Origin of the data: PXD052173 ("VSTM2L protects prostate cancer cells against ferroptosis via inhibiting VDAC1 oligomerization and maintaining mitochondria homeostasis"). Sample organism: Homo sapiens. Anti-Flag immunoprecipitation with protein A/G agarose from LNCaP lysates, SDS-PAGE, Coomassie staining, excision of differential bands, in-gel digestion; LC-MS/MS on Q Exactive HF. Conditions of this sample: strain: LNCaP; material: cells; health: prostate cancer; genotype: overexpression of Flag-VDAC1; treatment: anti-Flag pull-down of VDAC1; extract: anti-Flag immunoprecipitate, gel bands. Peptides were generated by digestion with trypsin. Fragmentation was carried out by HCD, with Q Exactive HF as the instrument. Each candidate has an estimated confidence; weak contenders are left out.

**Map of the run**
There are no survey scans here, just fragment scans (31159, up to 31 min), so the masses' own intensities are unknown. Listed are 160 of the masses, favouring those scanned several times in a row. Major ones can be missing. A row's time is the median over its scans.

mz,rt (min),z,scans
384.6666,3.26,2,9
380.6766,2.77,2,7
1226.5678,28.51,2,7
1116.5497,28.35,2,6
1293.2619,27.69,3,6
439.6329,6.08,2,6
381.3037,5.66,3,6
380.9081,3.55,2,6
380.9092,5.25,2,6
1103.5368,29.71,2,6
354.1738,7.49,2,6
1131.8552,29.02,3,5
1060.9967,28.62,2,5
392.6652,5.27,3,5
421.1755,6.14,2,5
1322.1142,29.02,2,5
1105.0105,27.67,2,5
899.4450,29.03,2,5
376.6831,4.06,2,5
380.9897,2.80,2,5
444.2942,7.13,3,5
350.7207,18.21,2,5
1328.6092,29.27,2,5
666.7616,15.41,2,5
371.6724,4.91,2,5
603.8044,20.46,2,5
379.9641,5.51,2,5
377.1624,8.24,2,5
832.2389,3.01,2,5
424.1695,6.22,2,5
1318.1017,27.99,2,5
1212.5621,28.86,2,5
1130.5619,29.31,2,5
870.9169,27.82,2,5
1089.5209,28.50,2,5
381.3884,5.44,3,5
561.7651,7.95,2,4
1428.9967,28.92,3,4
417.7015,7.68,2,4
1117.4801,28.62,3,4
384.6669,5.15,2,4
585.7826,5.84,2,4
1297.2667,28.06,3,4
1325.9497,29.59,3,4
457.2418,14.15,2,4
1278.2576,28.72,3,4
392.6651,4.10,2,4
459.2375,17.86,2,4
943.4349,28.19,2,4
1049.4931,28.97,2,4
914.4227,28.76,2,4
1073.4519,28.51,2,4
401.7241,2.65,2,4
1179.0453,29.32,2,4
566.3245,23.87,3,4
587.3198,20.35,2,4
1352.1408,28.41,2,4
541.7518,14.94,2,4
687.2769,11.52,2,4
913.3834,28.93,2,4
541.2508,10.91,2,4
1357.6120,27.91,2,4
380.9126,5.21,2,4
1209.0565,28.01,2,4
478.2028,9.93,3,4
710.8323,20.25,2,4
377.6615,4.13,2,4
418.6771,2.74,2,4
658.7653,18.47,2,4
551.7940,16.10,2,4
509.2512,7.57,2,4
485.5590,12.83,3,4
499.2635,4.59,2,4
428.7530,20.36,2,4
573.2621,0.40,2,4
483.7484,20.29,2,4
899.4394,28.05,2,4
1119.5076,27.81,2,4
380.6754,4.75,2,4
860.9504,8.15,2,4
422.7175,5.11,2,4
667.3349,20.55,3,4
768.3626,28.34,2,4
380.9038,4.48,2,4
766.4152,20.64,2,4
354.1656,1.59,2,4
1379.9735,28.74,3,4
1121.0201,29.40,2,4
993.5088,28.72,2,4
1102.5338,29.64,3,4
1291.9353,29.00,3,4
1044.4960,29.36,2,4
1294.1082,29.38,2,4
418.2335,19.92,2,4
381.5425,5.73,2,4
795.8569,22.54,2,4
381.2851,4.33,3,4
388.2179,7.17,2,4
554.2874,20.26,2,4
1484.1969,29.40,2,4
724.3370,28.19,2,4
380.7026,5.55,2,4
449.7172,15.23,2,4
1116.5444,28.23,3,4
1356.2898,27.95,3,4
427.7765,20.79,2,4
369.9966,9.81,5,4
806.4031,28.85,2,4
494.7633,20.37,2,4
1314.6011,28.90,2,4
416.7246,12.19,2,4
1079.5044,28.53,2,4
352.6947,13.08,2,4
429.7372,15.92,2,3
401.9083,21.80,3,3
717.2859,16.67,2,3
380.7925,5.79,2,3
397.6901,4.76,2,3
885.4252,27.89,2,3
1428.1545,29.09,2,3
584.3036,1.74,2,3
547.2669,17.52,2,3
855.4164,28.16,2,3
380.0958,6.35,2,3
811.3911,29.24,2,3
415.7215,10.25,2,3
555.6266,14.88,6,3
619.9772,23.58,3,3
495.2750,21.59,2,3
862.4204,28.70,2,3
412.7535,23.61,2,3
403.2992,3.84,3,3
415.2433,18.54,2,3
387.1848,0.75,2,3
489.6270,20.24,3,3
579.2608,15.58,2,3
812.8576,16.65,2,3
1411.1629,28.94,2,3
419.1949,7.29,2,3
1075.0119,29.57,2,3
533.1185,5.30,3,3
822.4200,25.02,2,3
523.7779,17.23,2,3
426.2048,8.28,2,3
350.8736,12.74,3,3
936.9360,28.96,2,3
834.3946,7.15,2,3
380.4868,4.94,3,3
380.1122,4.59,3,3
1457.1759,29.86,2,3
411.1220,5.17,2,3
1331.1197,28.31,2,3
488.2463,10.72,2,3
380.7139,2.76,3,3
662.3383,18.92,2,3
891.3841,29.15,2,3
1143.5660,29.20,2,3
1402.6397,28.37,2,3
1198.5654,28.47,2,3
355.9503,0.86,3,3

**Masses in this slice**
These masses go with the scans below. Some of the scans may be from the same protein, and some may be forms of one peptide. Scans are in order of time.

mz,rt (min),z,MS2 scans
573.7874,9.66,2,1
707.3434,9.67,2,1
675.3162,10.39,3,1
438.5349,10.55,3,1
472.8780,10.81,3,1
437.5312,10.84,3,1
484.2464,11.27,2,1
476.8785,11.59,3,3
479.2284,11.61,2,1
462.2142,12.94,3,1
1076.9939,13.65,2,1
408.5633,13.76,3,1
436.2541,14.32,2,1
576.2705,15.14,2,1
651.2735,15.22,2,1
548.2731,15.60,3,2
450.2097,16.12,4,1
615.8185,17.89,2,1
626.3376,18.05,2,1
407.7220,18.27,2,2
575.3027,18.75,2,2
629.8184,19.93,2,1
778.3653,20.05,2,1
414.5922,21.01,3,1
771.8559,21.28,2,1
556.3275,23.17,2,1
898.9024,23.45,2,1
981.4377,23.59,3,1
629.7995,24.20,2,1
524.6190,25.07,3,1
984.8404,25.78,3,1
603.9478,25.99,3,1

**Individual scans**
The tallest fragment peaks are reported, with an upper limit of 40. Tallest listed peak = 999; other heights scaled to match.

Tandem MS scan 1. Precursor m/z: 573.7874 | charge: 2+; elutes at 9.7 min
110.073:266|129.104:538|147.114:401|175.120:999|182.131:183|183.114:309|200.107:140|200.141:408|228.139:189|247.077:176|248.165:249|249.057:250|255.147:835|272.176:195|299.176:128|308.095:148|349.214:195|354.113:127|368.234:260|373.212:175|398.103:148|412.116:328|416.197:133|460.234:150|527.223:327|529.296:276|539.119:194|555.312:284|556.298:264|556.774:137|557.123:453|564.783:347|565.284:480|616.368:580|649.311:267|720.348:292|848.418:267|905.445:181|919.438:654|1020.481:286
Peptide: QVAQASHSYR
Chance of being right: 99%
Annotated peaks: H immonium (110.073) | y1 (175.120) | a2 (200.141) | b2 (228.139) | b3 (299.176) | y7-NH3++ (416.197) | y8++ (460.234) | precursor-H2O++ (564.783) | precursor-NH3++ (565.284) | y5 (649.311) | y6 (720.348) | y7 (848.418) | y8 (919.438)

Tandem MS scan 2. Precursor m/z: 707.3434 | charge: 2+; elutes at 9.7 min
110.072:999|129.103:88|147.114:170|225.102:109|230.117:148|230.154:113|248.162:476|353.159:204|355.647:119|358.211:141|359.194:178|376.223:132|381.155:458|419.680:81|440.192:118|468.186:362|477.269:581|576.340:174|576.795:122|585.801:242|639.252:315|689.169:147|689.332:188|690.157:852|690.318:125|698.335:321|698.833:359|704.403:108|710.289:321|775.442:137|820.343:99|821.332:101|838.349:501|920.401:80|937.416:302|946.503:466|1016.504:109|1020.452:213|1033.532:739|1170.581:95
Peptide: C(+57.02)YEKEQQTVTK
Chance of being right: 85%
Annotated peaks: y1-H2O (129.103) | y1 (147.114) | y2-H2O (230.154) | y2 (248.162) | b5++ (355.647) | b6++ (419.680) | y5 (576.340) | precursor-H2O++ (698.335) | precursor-NH3++ (698.833) | y6 (704.403) | b5 (710.289) | b6-H2O (820.343) | b6-NH3 (821.332) | b6 (838.349)

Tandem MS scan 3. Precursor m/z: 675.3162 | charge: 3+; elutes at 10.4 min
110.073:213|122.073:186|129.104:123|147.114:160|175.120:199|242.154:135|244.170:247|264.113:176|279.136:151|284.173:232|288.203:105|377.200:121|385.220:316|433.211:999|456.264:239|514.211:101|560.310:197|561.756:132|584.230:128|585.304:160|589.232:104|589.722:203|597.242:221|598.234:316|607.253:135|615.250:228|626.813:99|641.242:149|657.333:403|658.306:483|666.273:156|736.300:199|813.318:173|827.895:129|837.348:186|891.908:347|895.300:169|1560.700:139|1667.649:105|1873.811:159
Peptide: no confident match

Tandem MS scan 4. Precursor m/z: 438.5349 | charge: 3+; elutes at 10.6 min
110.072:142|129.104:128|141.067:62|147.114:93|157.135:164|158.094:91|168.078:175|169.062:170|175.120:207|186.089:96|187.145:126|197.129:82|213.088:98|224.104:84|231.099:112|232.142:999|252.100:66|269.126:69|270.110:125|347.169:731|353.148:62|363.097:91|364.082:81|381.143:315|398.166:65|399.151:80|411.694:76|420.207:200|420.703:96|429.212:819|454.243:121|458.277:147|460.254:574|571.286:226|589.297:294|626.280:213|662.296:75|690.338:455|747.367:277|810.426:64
Peptide: GSM(+15.99)DPSGAHPSVR
Chance of being right: 75%
Annotated peaks: H immonium (110.072) | y1-NH3 (158.094) | y1 (175.120) | y9++ (454.243) | y4 (458.277) | y8 (810.426)

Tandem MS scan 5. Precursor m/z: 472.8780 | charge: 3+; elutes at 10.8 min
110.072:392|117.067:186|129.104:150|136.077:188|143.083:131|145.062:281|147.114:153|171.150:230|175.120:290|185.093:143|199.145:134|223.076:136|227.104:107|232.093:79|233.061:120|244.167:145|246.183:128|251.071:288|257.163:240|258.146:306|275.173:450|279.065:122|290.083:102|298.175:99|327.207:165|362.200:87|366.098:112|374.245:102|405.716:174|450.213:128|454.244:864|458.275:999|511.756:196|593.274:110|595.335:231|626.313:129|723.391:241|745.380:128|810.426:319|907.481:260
Peptide: SGSM(+31.99)DPSGAHPSVR
Chance of being right: 90%
Annotated peaks: H immonium (110.072) | a2 (117.067) | b2 (145.062) | y1 (175.120) | internal PS (185.093) | internal SM(+31.99)-CO (223.076) | b3 (232.093) | internal SM(+31.99)-H2O (233.061) | internal SM(+31.99) (251.071) | y2-NH3 (257.163) | internal M(+31.99)D (279.065) | y5++ (298.175) | y7++ (362.200) | internal SM(+31.99)D (366.098) | y8++ (405.716) | internal PSGAH (450.213) | y9++ (454.244) | y4 (458.275) | y10++ (511.756) | y11++ (593.274) | y5 (595.335) | y7 (723.391) | y8 (810.426) | y9 (907.481)

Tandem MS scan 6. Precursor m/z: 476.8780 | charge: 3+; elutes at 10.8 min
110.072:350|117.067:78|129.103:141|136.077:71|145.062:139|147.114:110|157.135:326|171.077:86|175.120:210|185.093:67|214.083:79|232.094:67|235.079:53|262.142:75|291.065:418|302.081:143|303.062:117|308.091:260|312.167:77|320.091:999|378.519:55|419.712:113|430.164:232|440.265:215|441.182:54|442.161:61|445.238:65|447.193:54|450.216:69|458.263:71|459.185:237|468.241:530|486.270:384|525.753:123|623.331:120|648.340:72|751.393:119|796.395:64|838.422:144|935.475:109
Against scan 5, the neutral mass is about 12.00 Da heavier. Recurring here: that scan's b2, b3 and y1.
Peptide: SGSM(+15.99)DPSGAHPS(+27.99)VR
Chance of being right: 85%
Annotated peaks: H immonium (110.072) | a2 (117.067) | b2 (145.062) | y1 (175.120) | b3-H2O (214.083) | b3 (232.094) | y5++ (312.167) | y8++ (419.712) | internal PSGAH (450.216) | y9++ (468.241) | y4 (486.270) | y10++ (525.753) | y5 (623.331) | y7 (751.393) | y8 (838.422) | y9 (935.475)

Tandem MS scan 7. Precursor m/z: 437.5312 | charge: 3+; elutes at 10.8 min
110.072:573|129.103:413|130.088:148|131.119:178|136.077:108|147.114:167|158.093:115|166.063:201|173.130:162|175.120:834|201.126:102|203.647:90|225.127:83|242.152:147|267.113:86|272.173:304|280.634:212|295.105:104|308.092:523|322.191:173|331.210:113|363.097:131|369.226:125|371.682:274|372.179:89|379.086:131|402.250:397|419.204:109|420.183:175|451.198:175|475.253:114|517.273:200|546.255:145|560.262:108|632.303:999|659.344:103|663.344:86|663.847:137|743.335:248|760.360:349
Peptide: (+27.99)-HEVGHIDNSM(+15.99)K
Chance of being right: 15%
Could also be: HEVGHIDNS(+27.99)M(+15.99)K, 10%
The doubt is over which residue is modified.
Annotated peaks (best match): H immonium (110.072) | y1-H2O (129.103) | y1-NH3 (130.088) | y1 (147.114) | b1 (166.063) | a2 (267.113) | b2 (295.105) | b4 (451.198) | y5-CH4SO (546.255)

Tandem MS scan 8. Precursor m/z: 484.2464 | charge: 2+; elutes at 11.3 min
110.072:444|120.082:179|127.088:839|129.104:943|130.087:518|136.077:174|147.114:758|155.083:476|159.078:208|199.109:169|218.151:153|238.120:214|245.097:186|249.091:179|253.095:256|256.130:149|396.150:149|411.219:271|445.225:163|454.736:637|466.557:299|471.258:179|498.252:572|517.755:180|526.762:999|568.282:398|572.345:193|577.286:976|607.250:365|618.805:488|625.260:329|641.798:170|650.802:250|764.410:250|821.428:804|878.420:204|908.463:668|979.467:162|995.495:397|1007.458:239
Peptide: ET(+27.99)HASAPVK
Chance of being right: 20%
Could also be: (+27.99)-ETHASAPVK, 5%
The doubt is over which residue is modified.
Annotated peaks (best match): H immonium (110.072) | y1-H2O (129.104) | y1-NH3 (130.087) | y1 (147.114) | internal SAP-H2O (238.120) | internal SAP (256.130) | b3 (396.150) | y8-NH3++ (411.219) | y6 (572.345) | b6-H2O (607.250) | b6 (625.260) | y8-NH3 (821.428)

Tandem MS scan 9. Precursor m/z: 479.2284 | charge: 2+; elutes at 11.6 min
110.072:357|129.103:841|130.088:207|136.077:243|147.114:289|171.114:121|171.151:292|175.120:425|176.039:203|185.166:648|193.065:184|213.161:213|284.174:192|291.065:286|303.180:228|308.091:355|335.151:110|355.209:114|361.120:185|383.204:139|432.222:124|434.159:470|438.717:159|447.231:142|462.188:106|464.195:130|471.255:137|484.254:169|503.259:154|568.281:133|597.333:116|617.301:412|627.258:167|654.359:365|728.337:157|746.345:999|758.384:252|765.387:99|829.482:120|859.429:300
Peptide: (+27.99)-M(+15.99)QGLEAHK
Chance of being right: 90%
Annotated peaks: H immonium (110.072) | y1-H2O (129.103) | y1-NH3 (130.088) | y1 (147.114) | b1 (176.039) | y2 (284.174) | y3 (355.209) | b3 (361.120) | y7-NH3++ (383.204) | precursor-CH4SO++ (447.231) | y4 (484.254) | y5 (597.333) | y6 (654.359) | y7-NH3 (765.387)

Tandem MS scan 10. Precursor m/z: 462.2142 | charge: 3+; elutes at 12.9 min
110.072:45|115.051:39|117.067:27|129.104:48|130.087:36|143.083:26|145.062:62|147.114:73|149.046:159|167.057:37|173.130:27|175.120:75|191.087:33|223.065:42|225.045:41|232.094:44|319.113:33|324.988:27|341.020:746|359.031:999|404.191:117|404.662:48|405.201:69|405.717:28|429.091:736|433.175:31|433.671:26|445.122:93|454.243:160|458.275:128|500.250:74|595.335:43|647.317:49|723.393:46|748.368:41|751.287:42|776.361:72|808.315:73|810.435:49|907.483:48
Against scan 5, the neutral mass is about 31.99 Da lighter. Shared peaks include scan 5's y1, y4, y5, y7, y8, y8++, y9 and y9++.
Peptide: SGSMDPSGAHPSVR
Chance of being right: 99%
Annotated peaks: H immonium (110.072) | a2 (117.067) | b2 (145.062) | y1 (175.120) | b3 (232.094) | y8++ (405.717) | y9++ (454.243) | y4 (458.275) | y5 (595.335) | y7 (723.393) | y8 (810.435) | y9 (907.483)

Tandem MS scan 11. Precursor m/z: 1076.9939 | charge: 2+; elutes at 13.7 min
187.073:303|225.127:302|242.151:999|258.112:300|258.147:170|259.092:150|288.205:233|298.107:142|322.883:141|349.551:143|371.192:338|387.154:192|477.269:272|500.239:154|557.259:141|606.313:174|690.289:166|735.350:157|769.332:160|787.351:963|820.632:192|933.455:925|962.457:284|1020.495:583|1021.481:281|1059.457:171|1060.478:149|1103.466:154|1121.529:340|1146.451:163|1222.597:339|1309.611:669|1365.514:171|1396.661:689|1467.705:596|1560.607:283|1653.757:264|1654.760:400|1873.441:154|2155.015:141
Peptide: LQEEGEASSTTSPTEETTQK
Chance of being right: 99%
Annotated peaks: internal EG (187.073) | b2-NH3 (225.127) | b2 (242.151) | internal QE (258.112) | y2-NH3 (258.147) | internal EE (259.092) | b3 (371.192) | internal QEE (387.154) | y4 (477.269) | b4 (500.239) | b5 (557.259) | y5 (606.313) | y6 (735.350) | y8 (933.455) | y9 (1020.495) | y10 (1121.529) | y11 (1222.597) | y12 (1309.611) | y13 (1396.661) | y14 (1467.705) | y16 (1653.757) | y16 isotope (1654.760)

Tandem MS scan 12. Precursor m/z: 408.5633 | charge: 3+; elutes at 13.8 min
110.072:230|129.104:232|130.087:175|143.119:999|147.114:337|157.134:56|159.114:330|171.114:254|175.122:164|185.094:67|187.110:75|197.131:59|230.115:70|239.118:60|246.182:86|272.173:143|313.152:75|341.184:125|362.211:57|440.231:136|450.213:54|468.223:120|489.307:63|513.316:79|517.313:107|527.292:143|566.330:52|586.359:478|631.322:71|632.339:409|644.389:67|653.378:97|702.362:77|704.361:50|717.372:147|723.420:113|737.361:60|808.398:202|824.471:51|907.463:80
Peptide: GLGATTHPTAAVK
Chance of being right: 99%
Annotated peaks: H immonium (110.072) | y1-H2O (129.104) | y1-NH3 (130.087) | a2 (143.119) | y1 (147.114) | y3++ (159.114) | b2 (171.114) | internal GAT (230.115) | internal TH (239.118) | y2 (246.182) | internal PTAA (341.184) | y7++ (362.211) | y5 (489.307) | y11++ (527.292) | y6 (586.359) | b8-H2O (717.372) | y7 (723.420) | y8 (824.471) | b10 (907.463)

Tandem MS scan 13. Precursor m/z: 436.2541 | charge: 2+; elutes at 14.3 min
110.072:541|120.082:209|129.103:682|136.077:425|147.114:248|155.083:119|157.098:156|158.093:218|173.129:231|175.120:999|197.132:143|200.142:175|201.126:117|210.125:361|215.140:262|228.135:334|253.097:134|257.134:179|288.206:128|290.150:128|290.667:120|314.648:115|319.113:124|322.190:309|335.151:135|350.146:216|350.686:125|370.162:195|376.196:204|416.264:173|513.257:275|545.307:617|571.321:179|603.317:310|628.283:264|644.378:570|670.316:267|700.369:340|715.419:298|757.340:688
Peptide: (+27.99)-KAVEQIR
Chance of being right: 85%
Annotated peaks: a1 (129.103) | b1 (157.098) | y1-NH3 (158.093) | y1 (175.120) | a2 (200.142) | b2-H2O (210.125) | b2 (228.135) | y2 (288.206) | y3 (416.264) | y4 (545.307) | y5 (644.378) | y6 (715.419)

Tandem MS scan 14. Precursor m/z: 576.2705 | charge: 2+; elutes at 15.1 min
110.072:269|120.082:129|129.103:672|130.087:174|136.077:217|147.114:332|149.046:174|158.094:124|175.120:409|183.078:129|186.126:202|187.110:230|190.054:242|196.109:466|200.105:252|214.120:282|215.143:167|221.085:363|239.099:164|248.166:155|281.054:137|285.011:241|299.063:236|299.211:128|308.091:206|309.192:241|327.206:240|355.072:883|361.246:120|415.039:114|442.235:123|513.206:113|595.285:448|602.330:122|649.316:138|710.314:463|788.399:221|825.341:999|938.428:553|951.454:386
Peptide: (+27.99)-GKLDDYQER
Chance of being right: 85%
Annotated peaks: Y immonium (136.077) | y1-NH3 (158.094) | y1 (175.120) | a2 (186.126) | b2-H2O (196.109) | b2 (214.120) | a3 (299.211) | b3-H2O (309.192) | b3 (327.206) | b4 (442.235) | y4 (595.285) | y5 (710.314) | y6 (825.341) | y7 (938.428)

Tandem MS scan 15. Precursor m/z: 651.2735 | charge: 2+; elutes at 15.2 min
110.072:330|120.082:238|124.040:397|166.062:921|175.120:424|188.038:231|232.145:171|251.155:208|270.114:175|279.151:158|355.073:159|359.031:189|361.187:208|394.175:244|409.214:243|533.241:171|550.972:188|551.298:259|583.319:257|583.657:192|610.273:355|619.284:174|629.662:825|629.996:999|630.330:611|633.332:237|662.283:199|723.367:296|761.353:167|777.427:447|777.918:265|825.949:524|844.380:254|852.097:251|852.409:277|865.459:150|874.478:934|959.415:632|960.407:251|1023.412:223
Peptide: (+27.99)-HIDM(+15.99)VEGDEGR
Chance of being right: 90%
Annotated peaks: H immonium (110.072) | b1 (166.062) | y1 (175.120) | y2 (232.145) | a2 (251.155) | b2 (279.151) | y3 (361.187) | b3 (394.175) | y5 (533.241) | precursor-CH4SO++ (619.284) | y6 (662.283) | y7 (761.353) | y9-CH4SO (959.415) | y9 (1023.412)

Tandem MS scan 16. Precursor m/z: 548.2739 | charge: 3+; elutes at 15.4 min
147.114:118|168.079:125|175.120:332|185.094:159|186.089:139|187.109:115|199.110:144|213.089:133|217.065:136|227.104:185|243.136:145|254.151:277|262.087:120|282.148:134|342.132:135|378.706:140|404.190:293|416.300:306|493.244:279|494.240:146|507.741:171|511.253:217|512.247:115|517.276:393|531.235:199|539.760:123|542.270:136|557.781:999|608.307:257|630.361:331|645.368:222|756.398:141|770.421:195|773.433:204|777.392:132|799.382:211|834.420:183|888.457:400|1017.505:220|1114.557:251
Peptide: QGIETPEDQNDLRK
Chance of being right: 99%
Annotated peaks: y1 (147.114) | b2-H2O (168.079) | b2 (186.089) | internal TP (199.110) | internal PE (227.104) | internal IE (243.136) | b3-NH3 (282.148) | internal PED (342.132) | y6-NH3++ (378.706) | y3 (416.300) | b5-H2O (511.253) | precursor-H2O+++ (542.270) | y9++ (557.781) | y10++ (608.307) | y5 (645.368) | y6-NH3 (756.398) | y6 (773.433) | y7 (888.457) | y8 (1017.505) | y9 (1114.557)

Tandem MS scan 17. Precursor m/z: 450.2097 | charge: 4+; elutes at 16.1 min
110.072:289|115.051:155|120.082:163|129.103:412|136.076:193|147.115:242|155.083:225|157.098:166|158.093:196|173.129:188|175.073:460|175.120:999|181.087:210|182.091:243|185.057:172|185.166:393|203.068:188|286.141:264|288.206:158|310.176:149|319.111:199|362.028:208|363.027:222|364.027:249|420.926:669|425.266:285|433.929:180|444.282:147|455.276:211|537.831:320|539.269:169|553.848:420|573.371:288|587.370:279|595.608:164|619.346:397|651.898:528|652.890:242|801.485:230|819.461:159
Peptide: DSDSGLEQM(+15.99)SIGHHIR
Chance of being right: 90%
Annotated peaks: H immonium (110.072) | y1-NH3 (158.093) | a2 (175.073) | y1 (175.120) | b2-H2O (185.057) | b2 (203.068) | y2 (288.206) | y5++ (310.176) | y3 (425.266) | y9-NH3++ (539.269) | y5 (619.346) | y7 (819.461)

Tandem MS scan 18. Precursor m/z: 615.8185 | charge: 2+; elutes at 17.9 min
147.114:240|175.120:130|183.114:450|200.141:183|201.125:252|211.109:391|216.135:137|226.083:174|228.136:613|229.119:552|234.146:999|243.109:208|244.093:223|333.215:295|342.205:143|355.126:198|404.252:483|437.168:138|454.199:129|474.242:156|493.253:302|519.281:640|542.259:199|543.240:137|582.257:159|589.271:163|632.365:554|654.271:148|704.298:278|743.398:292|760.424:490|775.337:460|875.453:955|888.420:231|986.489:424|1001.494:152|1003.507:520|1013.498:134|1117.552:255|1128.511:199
Peptide: LNQDQLDAVSK
Chance of being right: 99%
Annotated peaks: y1 (147.114) | a2 (200.141) | internal LD-CO (201.125) | b2-NH3 (211.109) | y2-H2O (216.135) | b2 (228.136) | internal LD (229.119) | y2 (234.146) | internal NQ (243.109) | internal QD (244.093) | y3 (333.215) | y4 (404.252) | b4-NH3 (454.199) | y9-H2O++ (493.253) | y5 (519.281) | b5-NH3 (582.257) | y6 (632.365) | y7-NH3 (743.398) | y7 (760.424) | y8 (875.453) | y9-NH3 (986.489) | y9 (1003.507) | y10 (1117.552)

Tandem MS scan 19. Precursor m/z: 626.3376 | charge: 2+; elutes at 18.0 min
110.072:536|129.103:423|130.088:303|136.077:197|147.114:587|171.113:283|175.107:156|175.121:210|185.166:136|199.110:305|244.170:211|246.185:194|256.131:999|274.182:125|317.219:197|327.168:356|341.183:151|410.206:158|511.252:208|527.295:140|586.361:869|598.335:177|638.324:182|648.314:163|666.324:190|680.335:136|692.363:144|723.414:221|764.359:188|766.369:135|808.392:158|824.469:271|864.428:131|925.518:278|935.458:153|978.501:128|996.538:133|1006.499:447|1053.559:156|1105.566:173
Relative to scan 12, this peptide measures about 27.99 Da heavier. The peaks in common include scan 12's y1, y2, y6, y7, y8 and y11++. Moved by the same mass: that scan's b2 to 199.110, b10 to 935.458.
Peptide: (+27.99)-GLGATTHPTAAVK
Chance of being right: 85%
Annotated peaks: H immonium (110.072) | y1-H2O (129.103) | y1-NH3 (130.088) | y1 (147.114) | a2 (171.113) | b2 (199.110) | y2 (246.185) | b3 (256.131) | y3 (317.219) | b4 (327.168) | internal PTAA (341.183) | b5-H2O (410.206) | b6-H2O (511.252) | y11++ (527.295) | y6 (586.361) | b7-H2O (648.314) | b7 (666.324) | y7 (723.414) | y8 (824.469) | b9 (864.428) | y9 (925.518) | b10 (935.458) | a11 (978.501) | y10 (996.538) | b11 (1006.499) | y11 (1053.559) | b12 (1105.566)

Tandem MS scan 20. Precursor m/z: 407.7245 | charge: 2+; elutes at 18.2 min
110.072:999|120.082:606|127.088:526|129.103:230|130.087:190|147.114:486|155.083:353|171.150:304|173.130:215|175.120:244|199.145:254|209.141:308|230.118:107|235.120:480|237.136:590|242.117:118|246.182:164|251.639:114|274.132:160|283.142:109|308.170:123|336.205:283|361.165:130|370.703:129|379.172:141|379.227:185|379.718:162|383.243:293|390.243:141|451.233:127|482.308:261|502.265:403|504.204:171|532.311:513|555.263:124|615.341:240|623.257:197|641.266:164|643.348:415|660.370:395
Peptide: GPQGNTIK
Chance of being right: 30%
Annotated peaks: a2 (127.088) | y1-H2O (129.103) | y1-NH3 (130.087) | y1 (147.114) | b2 (155.083) | b3 (283.142) | y7-NH3++ (370.703) | y5 (532.311) | b6 (555.263) | y6-NH3 (643.348) | y6 (660.370)

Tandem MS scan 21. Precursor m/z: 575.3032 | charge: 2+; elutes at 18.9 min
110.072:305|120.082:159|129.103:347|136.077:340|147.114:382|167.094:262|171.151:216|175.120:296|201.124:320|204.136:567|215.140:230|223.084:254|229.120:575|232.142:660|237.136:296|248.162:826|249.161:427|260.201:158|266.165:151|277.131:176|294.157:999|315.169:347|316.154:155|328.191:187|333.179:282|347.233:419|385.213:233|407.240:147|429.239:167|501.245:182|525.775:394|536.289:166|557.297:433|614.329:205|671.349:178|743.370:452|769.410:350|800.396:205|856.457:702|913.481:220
Peptide: VHLM(+15.99)EYITK
Chance of being right: 98%
Annotated peaks: H immonium (110.072) | y1-H2O (129.103) | Y immonium (136.077) | y1 (147.114) | b2 (237.136) | y2 (248.162) | y8++ (525.775) | y6 (800.396) | y7 (913.481)

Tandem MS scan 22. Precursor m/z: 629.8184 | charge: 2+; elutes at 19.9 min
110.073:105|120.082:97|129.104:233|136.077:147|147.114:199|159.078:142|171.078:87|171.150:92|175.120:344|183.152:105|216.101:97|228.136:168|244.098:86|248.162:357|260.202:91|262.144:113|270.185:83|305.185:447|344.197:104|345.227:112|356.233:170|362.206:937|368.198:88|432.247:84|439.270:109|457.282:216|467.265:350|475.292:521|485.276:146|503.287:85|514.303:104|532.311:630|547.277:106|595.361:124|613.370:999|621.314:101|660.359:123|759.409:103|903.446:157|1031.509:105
Peptide: LNQDQLDAVS(+27.99)K
Chance of being right: 40%
Annotated peaks: y1-H2O (129.104) | y1 (147.114) | b2 (228.136) | y2 (262.144) | y4 (432.247) | y5 (547.277) | precursor-NH3++ (621.314) | y6 (660.359) | y8 (903.446) | y9 (1031.509)

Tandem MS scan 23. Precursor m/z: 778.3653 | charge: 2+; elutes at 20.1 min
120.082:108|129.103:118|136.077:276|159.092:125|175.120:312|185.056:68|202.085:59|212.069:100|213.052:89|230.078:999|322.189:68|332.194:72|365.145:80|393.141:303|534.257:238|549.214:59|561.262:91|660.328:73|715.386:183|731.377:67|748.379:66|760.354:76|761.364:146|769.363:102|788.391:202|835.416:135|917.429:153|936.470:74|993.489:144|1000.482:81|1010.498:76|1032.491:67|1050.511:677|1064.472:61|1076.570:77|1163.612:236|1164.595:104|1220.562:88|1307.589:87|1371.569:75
Peptide: DNYLGGTSTISDNAK
Chance of being right: 99%
Annotated peaks: y1-H2O (129.103) | Y immonium (136.077) | a2 (202.085) | b2-H2O (212.069) | b2-NH3 (213.052) | b2 (230.078) | y3 (332.194) | a3 (365.145) | b3 (393.141) | y5 (534.257) | y7 (748.379) | precursor-H2O++ (769.363) | y8 (835.416) | y9 (936.470) | y10 (993.489) | y11-H2O (1032.491) | y11 (1050.511) | y12 (1163.612)
Likely also present: WSGYM(+15.99)EGAVEAGER, 2+, precursor 779.34. Ions: y1 (175.120) | y5 (561.262) | y7 (731.377) | y8 (788.391) | y10 (1064.472)

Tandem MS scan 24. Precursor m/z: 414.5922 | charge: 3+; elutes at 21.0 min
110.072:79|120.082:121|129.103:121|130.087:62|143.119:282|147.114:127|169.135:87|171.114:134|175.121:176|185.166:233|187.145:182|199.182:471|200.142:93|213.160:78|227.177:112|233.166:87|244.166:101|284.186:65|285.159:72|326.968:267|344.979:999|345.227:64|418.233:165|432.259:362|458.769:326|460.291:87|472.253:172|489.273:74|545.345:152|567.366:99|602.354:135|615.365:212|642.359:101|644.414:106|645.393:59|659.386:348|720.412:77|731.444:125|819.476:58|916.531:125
Peptide: VLIPVK(+57.02)QYPK
Chance of being right: 70%
Annotated peaks: y1-H2O (129.103) | y1-NH3 (130.087) | y1 (147.114) | a2 (185.166) | b2 (213.160) | y2 (244.166) | y7++ (458.769) | y5 (720.412) | y6 (819.476) | y7 (916.531)

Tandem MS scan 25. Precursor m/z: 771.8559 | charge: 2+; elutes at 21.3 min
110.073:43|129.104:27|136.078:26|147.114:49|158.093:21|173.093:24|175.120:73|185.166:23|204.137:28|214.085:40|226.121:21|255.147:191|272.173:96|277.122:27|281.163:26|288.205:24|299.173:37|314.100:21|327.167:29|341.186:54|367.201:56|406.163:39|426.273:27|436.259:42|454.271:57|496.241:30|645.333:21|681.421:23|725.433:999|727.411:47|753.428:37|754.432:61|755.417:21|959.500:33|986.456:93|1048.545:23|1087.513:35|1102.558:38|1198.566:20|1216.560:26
Peptide: (+27.99)-QGIETPEDQNDLR
Chance of being right: 90%
Annotated peaks: y1-NH3 (158.093) | y1 (175.120) | b2 (214.085) | y2 (288.205) | a3 (299.173) | b3 (327.167) | y5 (645.333) | y8 (986.456) | y9 (1087.513) | y10 (1216.560)

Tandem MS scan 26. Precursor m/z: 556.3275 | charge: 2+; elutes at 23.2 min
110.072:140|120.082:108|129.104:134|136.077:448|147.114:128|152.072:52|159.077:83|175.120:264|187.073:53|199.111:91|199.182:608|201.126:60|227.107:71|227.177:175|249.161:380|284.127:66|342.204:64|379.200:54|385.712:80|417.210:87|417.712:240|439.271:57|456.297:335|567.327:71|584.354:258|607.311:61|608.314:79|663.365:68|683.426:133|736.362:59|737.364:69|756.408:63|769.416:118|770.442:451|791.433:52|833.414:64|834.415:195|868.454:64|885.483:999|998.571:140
Peptide: LLDSVQPIAR
Chance of being right: 99%
Annotated peaks: y1 (175.120) | a2 (199.182) | b2 (227.177) | b3 (342.204) | y4-NH3 (439.271) | y4 (456.297) | y5-NH3 (567.327) | y5 (584.354) | y6 (683.426) | y8-NH3 (868.454) | y8 (885.483) | y9 (998.571)

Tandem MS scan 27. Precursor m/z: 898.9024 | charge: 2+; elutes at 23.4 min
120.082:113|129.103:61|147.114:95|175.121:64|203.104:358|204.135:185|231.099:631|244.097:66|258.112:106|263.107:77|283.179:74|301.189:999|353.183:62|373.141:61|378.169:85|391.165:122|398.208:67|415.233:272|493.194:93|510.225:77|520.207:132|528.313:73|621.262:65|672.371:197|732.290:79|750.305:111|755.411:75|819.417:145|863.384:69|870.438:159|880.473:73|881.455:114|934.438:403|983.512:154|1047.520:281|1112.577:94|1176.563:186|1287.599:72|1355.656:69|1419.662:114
Peptide: TEFDQEIDM(+15.99)GSLNPGK
Chance of being right: 99%
Annotated peaks: F immonium (120.082) | y1-H2O (129.103) | y1 (147.114) | a2 (203.104) | y2 (204.135) | b2 (231.099) | internal QE (258.112) | internal FD (263.107) | y3-H2O (283.179) | y3 (301.189) | internal DQE (373.141) | b3 (378.169) | internal FDQ (391.165) | y4-NH3 (398.208) | y4 (415.233) | b4 (493.194) | internal EFDQ (520.207) | y5 (528.313) | b5 (621.262) | y7 (672.371) | b6-H2O (732.290) | b6 (750.305) | y8-CH4SO (755.411) | y8 (819.417) | b7 (863.384) | y9-CH4SO (870.438) | y9 (934.438) | y10 (1047.520) | y11 (1176.563) | y12-NH3 (1287.599) | y13-CH4SO (1355.656) | y13 (1419.662)

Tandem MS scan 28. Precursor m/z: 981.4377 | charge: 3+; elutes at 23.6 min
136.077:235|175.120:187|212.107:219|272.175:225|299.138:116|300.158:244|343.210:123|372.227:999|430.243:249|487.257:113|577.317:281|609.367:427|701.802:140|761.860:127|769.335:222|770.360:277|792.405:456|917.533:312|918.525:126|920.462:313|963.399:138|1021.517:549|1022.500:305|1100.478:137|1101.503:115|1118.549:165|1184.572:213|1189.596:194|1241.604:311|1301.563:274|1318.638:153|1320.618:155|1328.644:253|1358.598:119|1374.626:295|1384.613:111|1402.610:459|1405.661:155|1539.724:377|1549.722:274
Peptide: GGYDGYRPSFSNTPNSGYTQSQFSAPR picked at isotope +1
Chance of being right: 90%
Annotated peaks: Y immonium (136.077) | y1 (175.120) | y2 (272.175) | internal PNS (299.138) | y3 (343.210) | y4 (430.243) | y5 (577.317) | b13++ (701.802) | y14-NH3++ (761.860) | b7 (769.335) | y14++ (770.360) | y7 (792.405) | y8 (920.462) | y9 (1021.517) | b10 (1100.478) | y10 (1184.572) | y11 (1241.604) | b12 (1301.563) | y12 (1328.644) | b13-H2O (1384.613) | b13 (1402.610) | y25-NH3++ (1405.661) | y14 (1539.724)

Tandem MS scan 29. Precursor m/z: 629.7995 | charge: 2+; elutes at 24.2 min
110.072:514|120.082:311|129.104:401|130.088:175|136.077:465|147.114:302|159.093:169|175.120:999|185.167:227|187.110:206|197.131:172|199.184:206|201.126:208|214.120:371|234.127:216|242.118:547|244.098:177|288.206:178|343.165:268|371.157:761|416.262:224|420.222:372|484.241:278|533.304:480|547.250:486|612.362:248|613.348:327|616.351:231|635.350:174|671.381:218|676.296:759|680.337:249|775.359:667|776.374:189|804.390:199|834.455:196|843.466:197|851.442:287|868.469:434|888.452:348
Peptide: (+27.99)-NVELVEGEEGR
Chance of being right: 80%
Annotated peaks: y1 (175.120) | a2 (214.120) | b2 (242.118) | a3 (343.165) | b3 (371.157) | b4 (484.241) | y5 (547.250) | y6 (676.296) | y7 (775.359) | y8 (888.452)

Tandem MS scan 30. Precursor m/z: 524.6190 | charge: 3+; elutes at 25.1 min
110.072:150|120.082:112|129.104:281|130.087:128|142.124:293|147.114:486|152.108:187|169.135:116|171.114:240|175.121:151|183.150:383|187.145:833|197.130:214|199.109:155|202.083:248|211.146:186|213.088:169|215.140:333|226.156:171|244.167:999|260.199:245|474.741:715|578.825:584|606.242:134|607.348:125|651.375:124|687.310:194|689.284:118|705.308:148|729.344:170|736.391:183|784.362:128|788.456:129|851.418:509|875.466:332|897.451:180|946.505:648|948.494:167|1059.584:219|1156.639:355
Peptide: LTSNPLASHDYILK
Chance of being right: 99%
Annotated peaks: H immonium (110.072) | y1-H2O (129.104) | y1-NH3 (130.087) | y1 (147.114) | internal PL-CO (183.150) | y3++ (187.145) | b2-H2O (197.130) | internal SN (202.083) | internal PL (211.146) | b2 (215.140) | y2 (260.199) | y10++ (578.825) | y5 (651.375) | y7 (875.466) | y8 (946.505) | y9 (1059.584) | y10 (1156.639)

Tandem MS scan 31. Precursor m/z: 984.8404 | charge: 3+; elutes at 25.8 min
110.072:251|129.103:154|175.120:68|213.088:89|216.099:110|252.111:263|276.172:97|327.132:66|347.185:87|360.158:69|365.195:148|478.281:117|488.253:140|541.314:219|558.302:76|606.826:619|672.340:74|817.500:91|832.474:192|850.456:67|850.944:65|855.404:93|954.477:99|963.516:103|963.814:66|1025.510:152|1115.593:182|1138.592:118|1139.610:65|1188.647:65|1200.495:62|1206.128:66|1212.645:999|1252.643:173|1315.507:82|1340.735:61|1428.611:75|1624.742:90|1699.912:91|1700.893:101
Peptide: HNLITEM(+15.99)VALNPDFKPPADYKPPATR picked at isotope +1
Chance of being right: 99%
Annotated peaks: H immonium (110.072) | y1 (175.120) | internal PD (213.088) | b2 (252.111) | internal FK (276.172) | internal NPD (327.132) | b3-H2O (347.185) | internal PDF (360.158) | b3 (365.195) | b4 (478.281) | internal PDFK (488.253) | y5 (541.314) | y10++ (558.302) | y11++ (606.826) | internal PPADYK (672.340) | y7 (832.474) | y15++ (850.456) | b7 (855.404) | b8 (954.477) | b9 (1025.510) | y10 (1115.593) | b10 (1138.592) | b11-CH4SO (1188.647) | y11 (1212.645) | b11 (1252.643) | y12 (1340.735)

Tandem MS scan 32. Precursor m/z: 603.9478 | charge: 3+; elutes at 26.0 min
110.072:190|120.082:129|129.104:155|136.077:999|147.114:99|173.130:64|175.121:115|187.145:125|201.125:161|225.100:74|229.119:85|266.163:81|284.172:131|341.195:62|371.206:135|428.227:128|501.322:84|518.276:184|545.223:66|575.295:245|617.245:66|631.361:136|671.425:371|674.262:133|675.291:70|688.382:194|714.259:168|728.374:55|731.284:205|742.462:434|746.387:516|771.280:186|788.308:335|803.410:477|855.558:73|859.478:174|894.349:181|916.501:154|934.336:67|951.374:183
Peptide: KD(+57.02)DEENYLDLFSHK
Chance of being right: 25%
Could also be: KDD(+57.02)EENYLDLFSHK, 25%; KDDE(+57.02)ENYLDLFSHK, 20%
The doubt is over which residue is modified.
Annotated peaks (best match): H immonium (110.072) | F immonium (120.082) | y1-H2O (129.104) | Y immonium (136.077) | y1 (147.114) | internal LD-CO (201.125) | internal SH (225.100) | internal LD (229.119) | y2-H2O (266.163) | y2 (284.172) | y3 (371.206) | y4 (518.276) | b4 (545.223) | y5 (631.361) | b5 (674.262) | y6-H2O (728.374) | y6 (746.387) | b6-NH3 (771.280) | b6 (788.308) | y7 (859.478) | b7-NH3 (934.336) | b7 (951.374)

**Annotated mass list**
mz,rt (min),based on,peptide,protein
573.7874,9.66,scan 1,QVAQASHSYR,SCO2
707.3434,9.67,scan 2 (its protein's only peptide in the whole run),C(+57.02)YEKEQQTVTK,UACA (rests on one peptide)
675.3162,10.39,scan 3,not assigned,-
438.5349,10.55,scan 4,GSM(+15.99)DPSGAHPSVR (uncertain),"KHDRBS1, if the peptide is right"
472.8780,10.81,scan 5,SGSM(+31.99)DPSGAHPSVR,KHDRBS1
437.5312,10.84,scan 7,(+27.99)-HEVGHIDNSM(+15.99)K (only a guess),"ERGIC1, if the peptide is right"
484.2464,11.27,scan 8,ET(+27.99)HASAPVK (only a guess),"HK2, if the peptide is right"
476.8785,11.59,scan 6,SGSM(+15.99)DPSGAHPS(+27.99)VR,KHDRBS1
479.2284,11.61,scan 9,(+27.99)-M(+15.99)QGLEAHK,SLC25A1
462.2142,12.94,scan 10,SGSMDPSGAHPSVR,KHDRBS1
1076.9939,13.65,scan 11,LQEEGEASSTTSPTEETTQK,AR
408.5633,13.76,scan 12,GLGATTHPTAAVK,HK2
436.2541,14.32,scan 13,(+27.99)-KAVEQIR,SF1 (or a close relative)
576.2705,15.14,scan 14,(+27.99)-GKLDDYQER,CAPRIN1
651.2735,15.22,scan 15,(+27.99)-HIDM(+15.99)VEGDEGR,HK2
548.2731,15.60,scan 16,QGIETPEDQNDLRK,SF1
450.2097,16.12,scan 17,DSDSGLEQM(+15.99)SIGHHIR,MLF2
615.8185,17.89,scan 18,LNQDQLDAVSK,CAPRIN1
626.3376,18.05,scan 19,(+27.99)-GLGATTHPTAAVK,HK2
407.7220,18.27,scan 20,GPQGNTIK (only a guess),"KHDRBS1, if the peptide is right"
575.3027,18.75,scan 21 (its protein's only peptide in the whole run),VHLM(+15.99)EYITK,KCTD6 (rests on one peptide)
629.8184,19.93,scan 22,LNQDQLDAVS(+27.99)K (only a guess),"CAPRIN1, if the peptide is right"
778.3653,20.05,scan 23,DNYLGGTSTISDNAK,AR
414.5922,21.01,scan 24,VLIPVK(+57.02)QYPK (uncertain),"KHDRBS1 (or a close relative), if the peptide is right"
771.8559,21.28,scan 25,(+27.99)-QGIETPEDQNDLR,SF1
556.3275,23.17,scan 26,LLDSVQPIAR,AR
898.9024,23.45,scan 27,TEFDQEIDM(+15.99)GSLNPGK,HK2
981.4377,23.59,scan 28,GGYDGYRPSFSNTPNSGYTQSQFSAPR picked at isotope +1,CAPRIN1
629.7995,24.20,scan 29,(+27.99)-NVELVEGEEGR (uncertain),"HK2, if the peptide is right"
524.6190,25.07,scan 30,LTSNPLASHDYILK,ERGIC1
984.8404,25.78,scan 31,HNLITEM(+15.99)VALNPDFKPPADYKPPATR picked at isotope +1,SF1
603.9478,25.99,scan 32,KD(+57.02)DEENYLDLFSHK (only a guess),"KHDRBS1, if the peptide is right"

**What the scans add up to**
- Scans 11, 23 and 26: 3 peptides of Androgen receptor (AR, P10275). These scans cover residues 223-237, 640-659 and 863-872 of its 920 residues.
- Scans 12, 15, 19 and 27: 3 peptides of Hexokinase-2 (HK2, P52789). These scans cover residues 50-62, 244-254 and 275-290 of its 917 residues. Scans 8 and 29 may belong here too.
- Scans 13, 16, 25 and 31: 4 peptides of Splicing factor 1 (SF1, Q15637). These scans cover residues 110-135, 217-223 and 228-241 of its 639 residues. 1 of the peptides could also come from a close relative.
- Scans 14, 18 and 28: 3 peptides of Caprin-1 (CAPRIN1, Q14444). These scans cover residues 73-81, 88-98 and 634-660 of its 709 residues. Scan 22 may belong here too.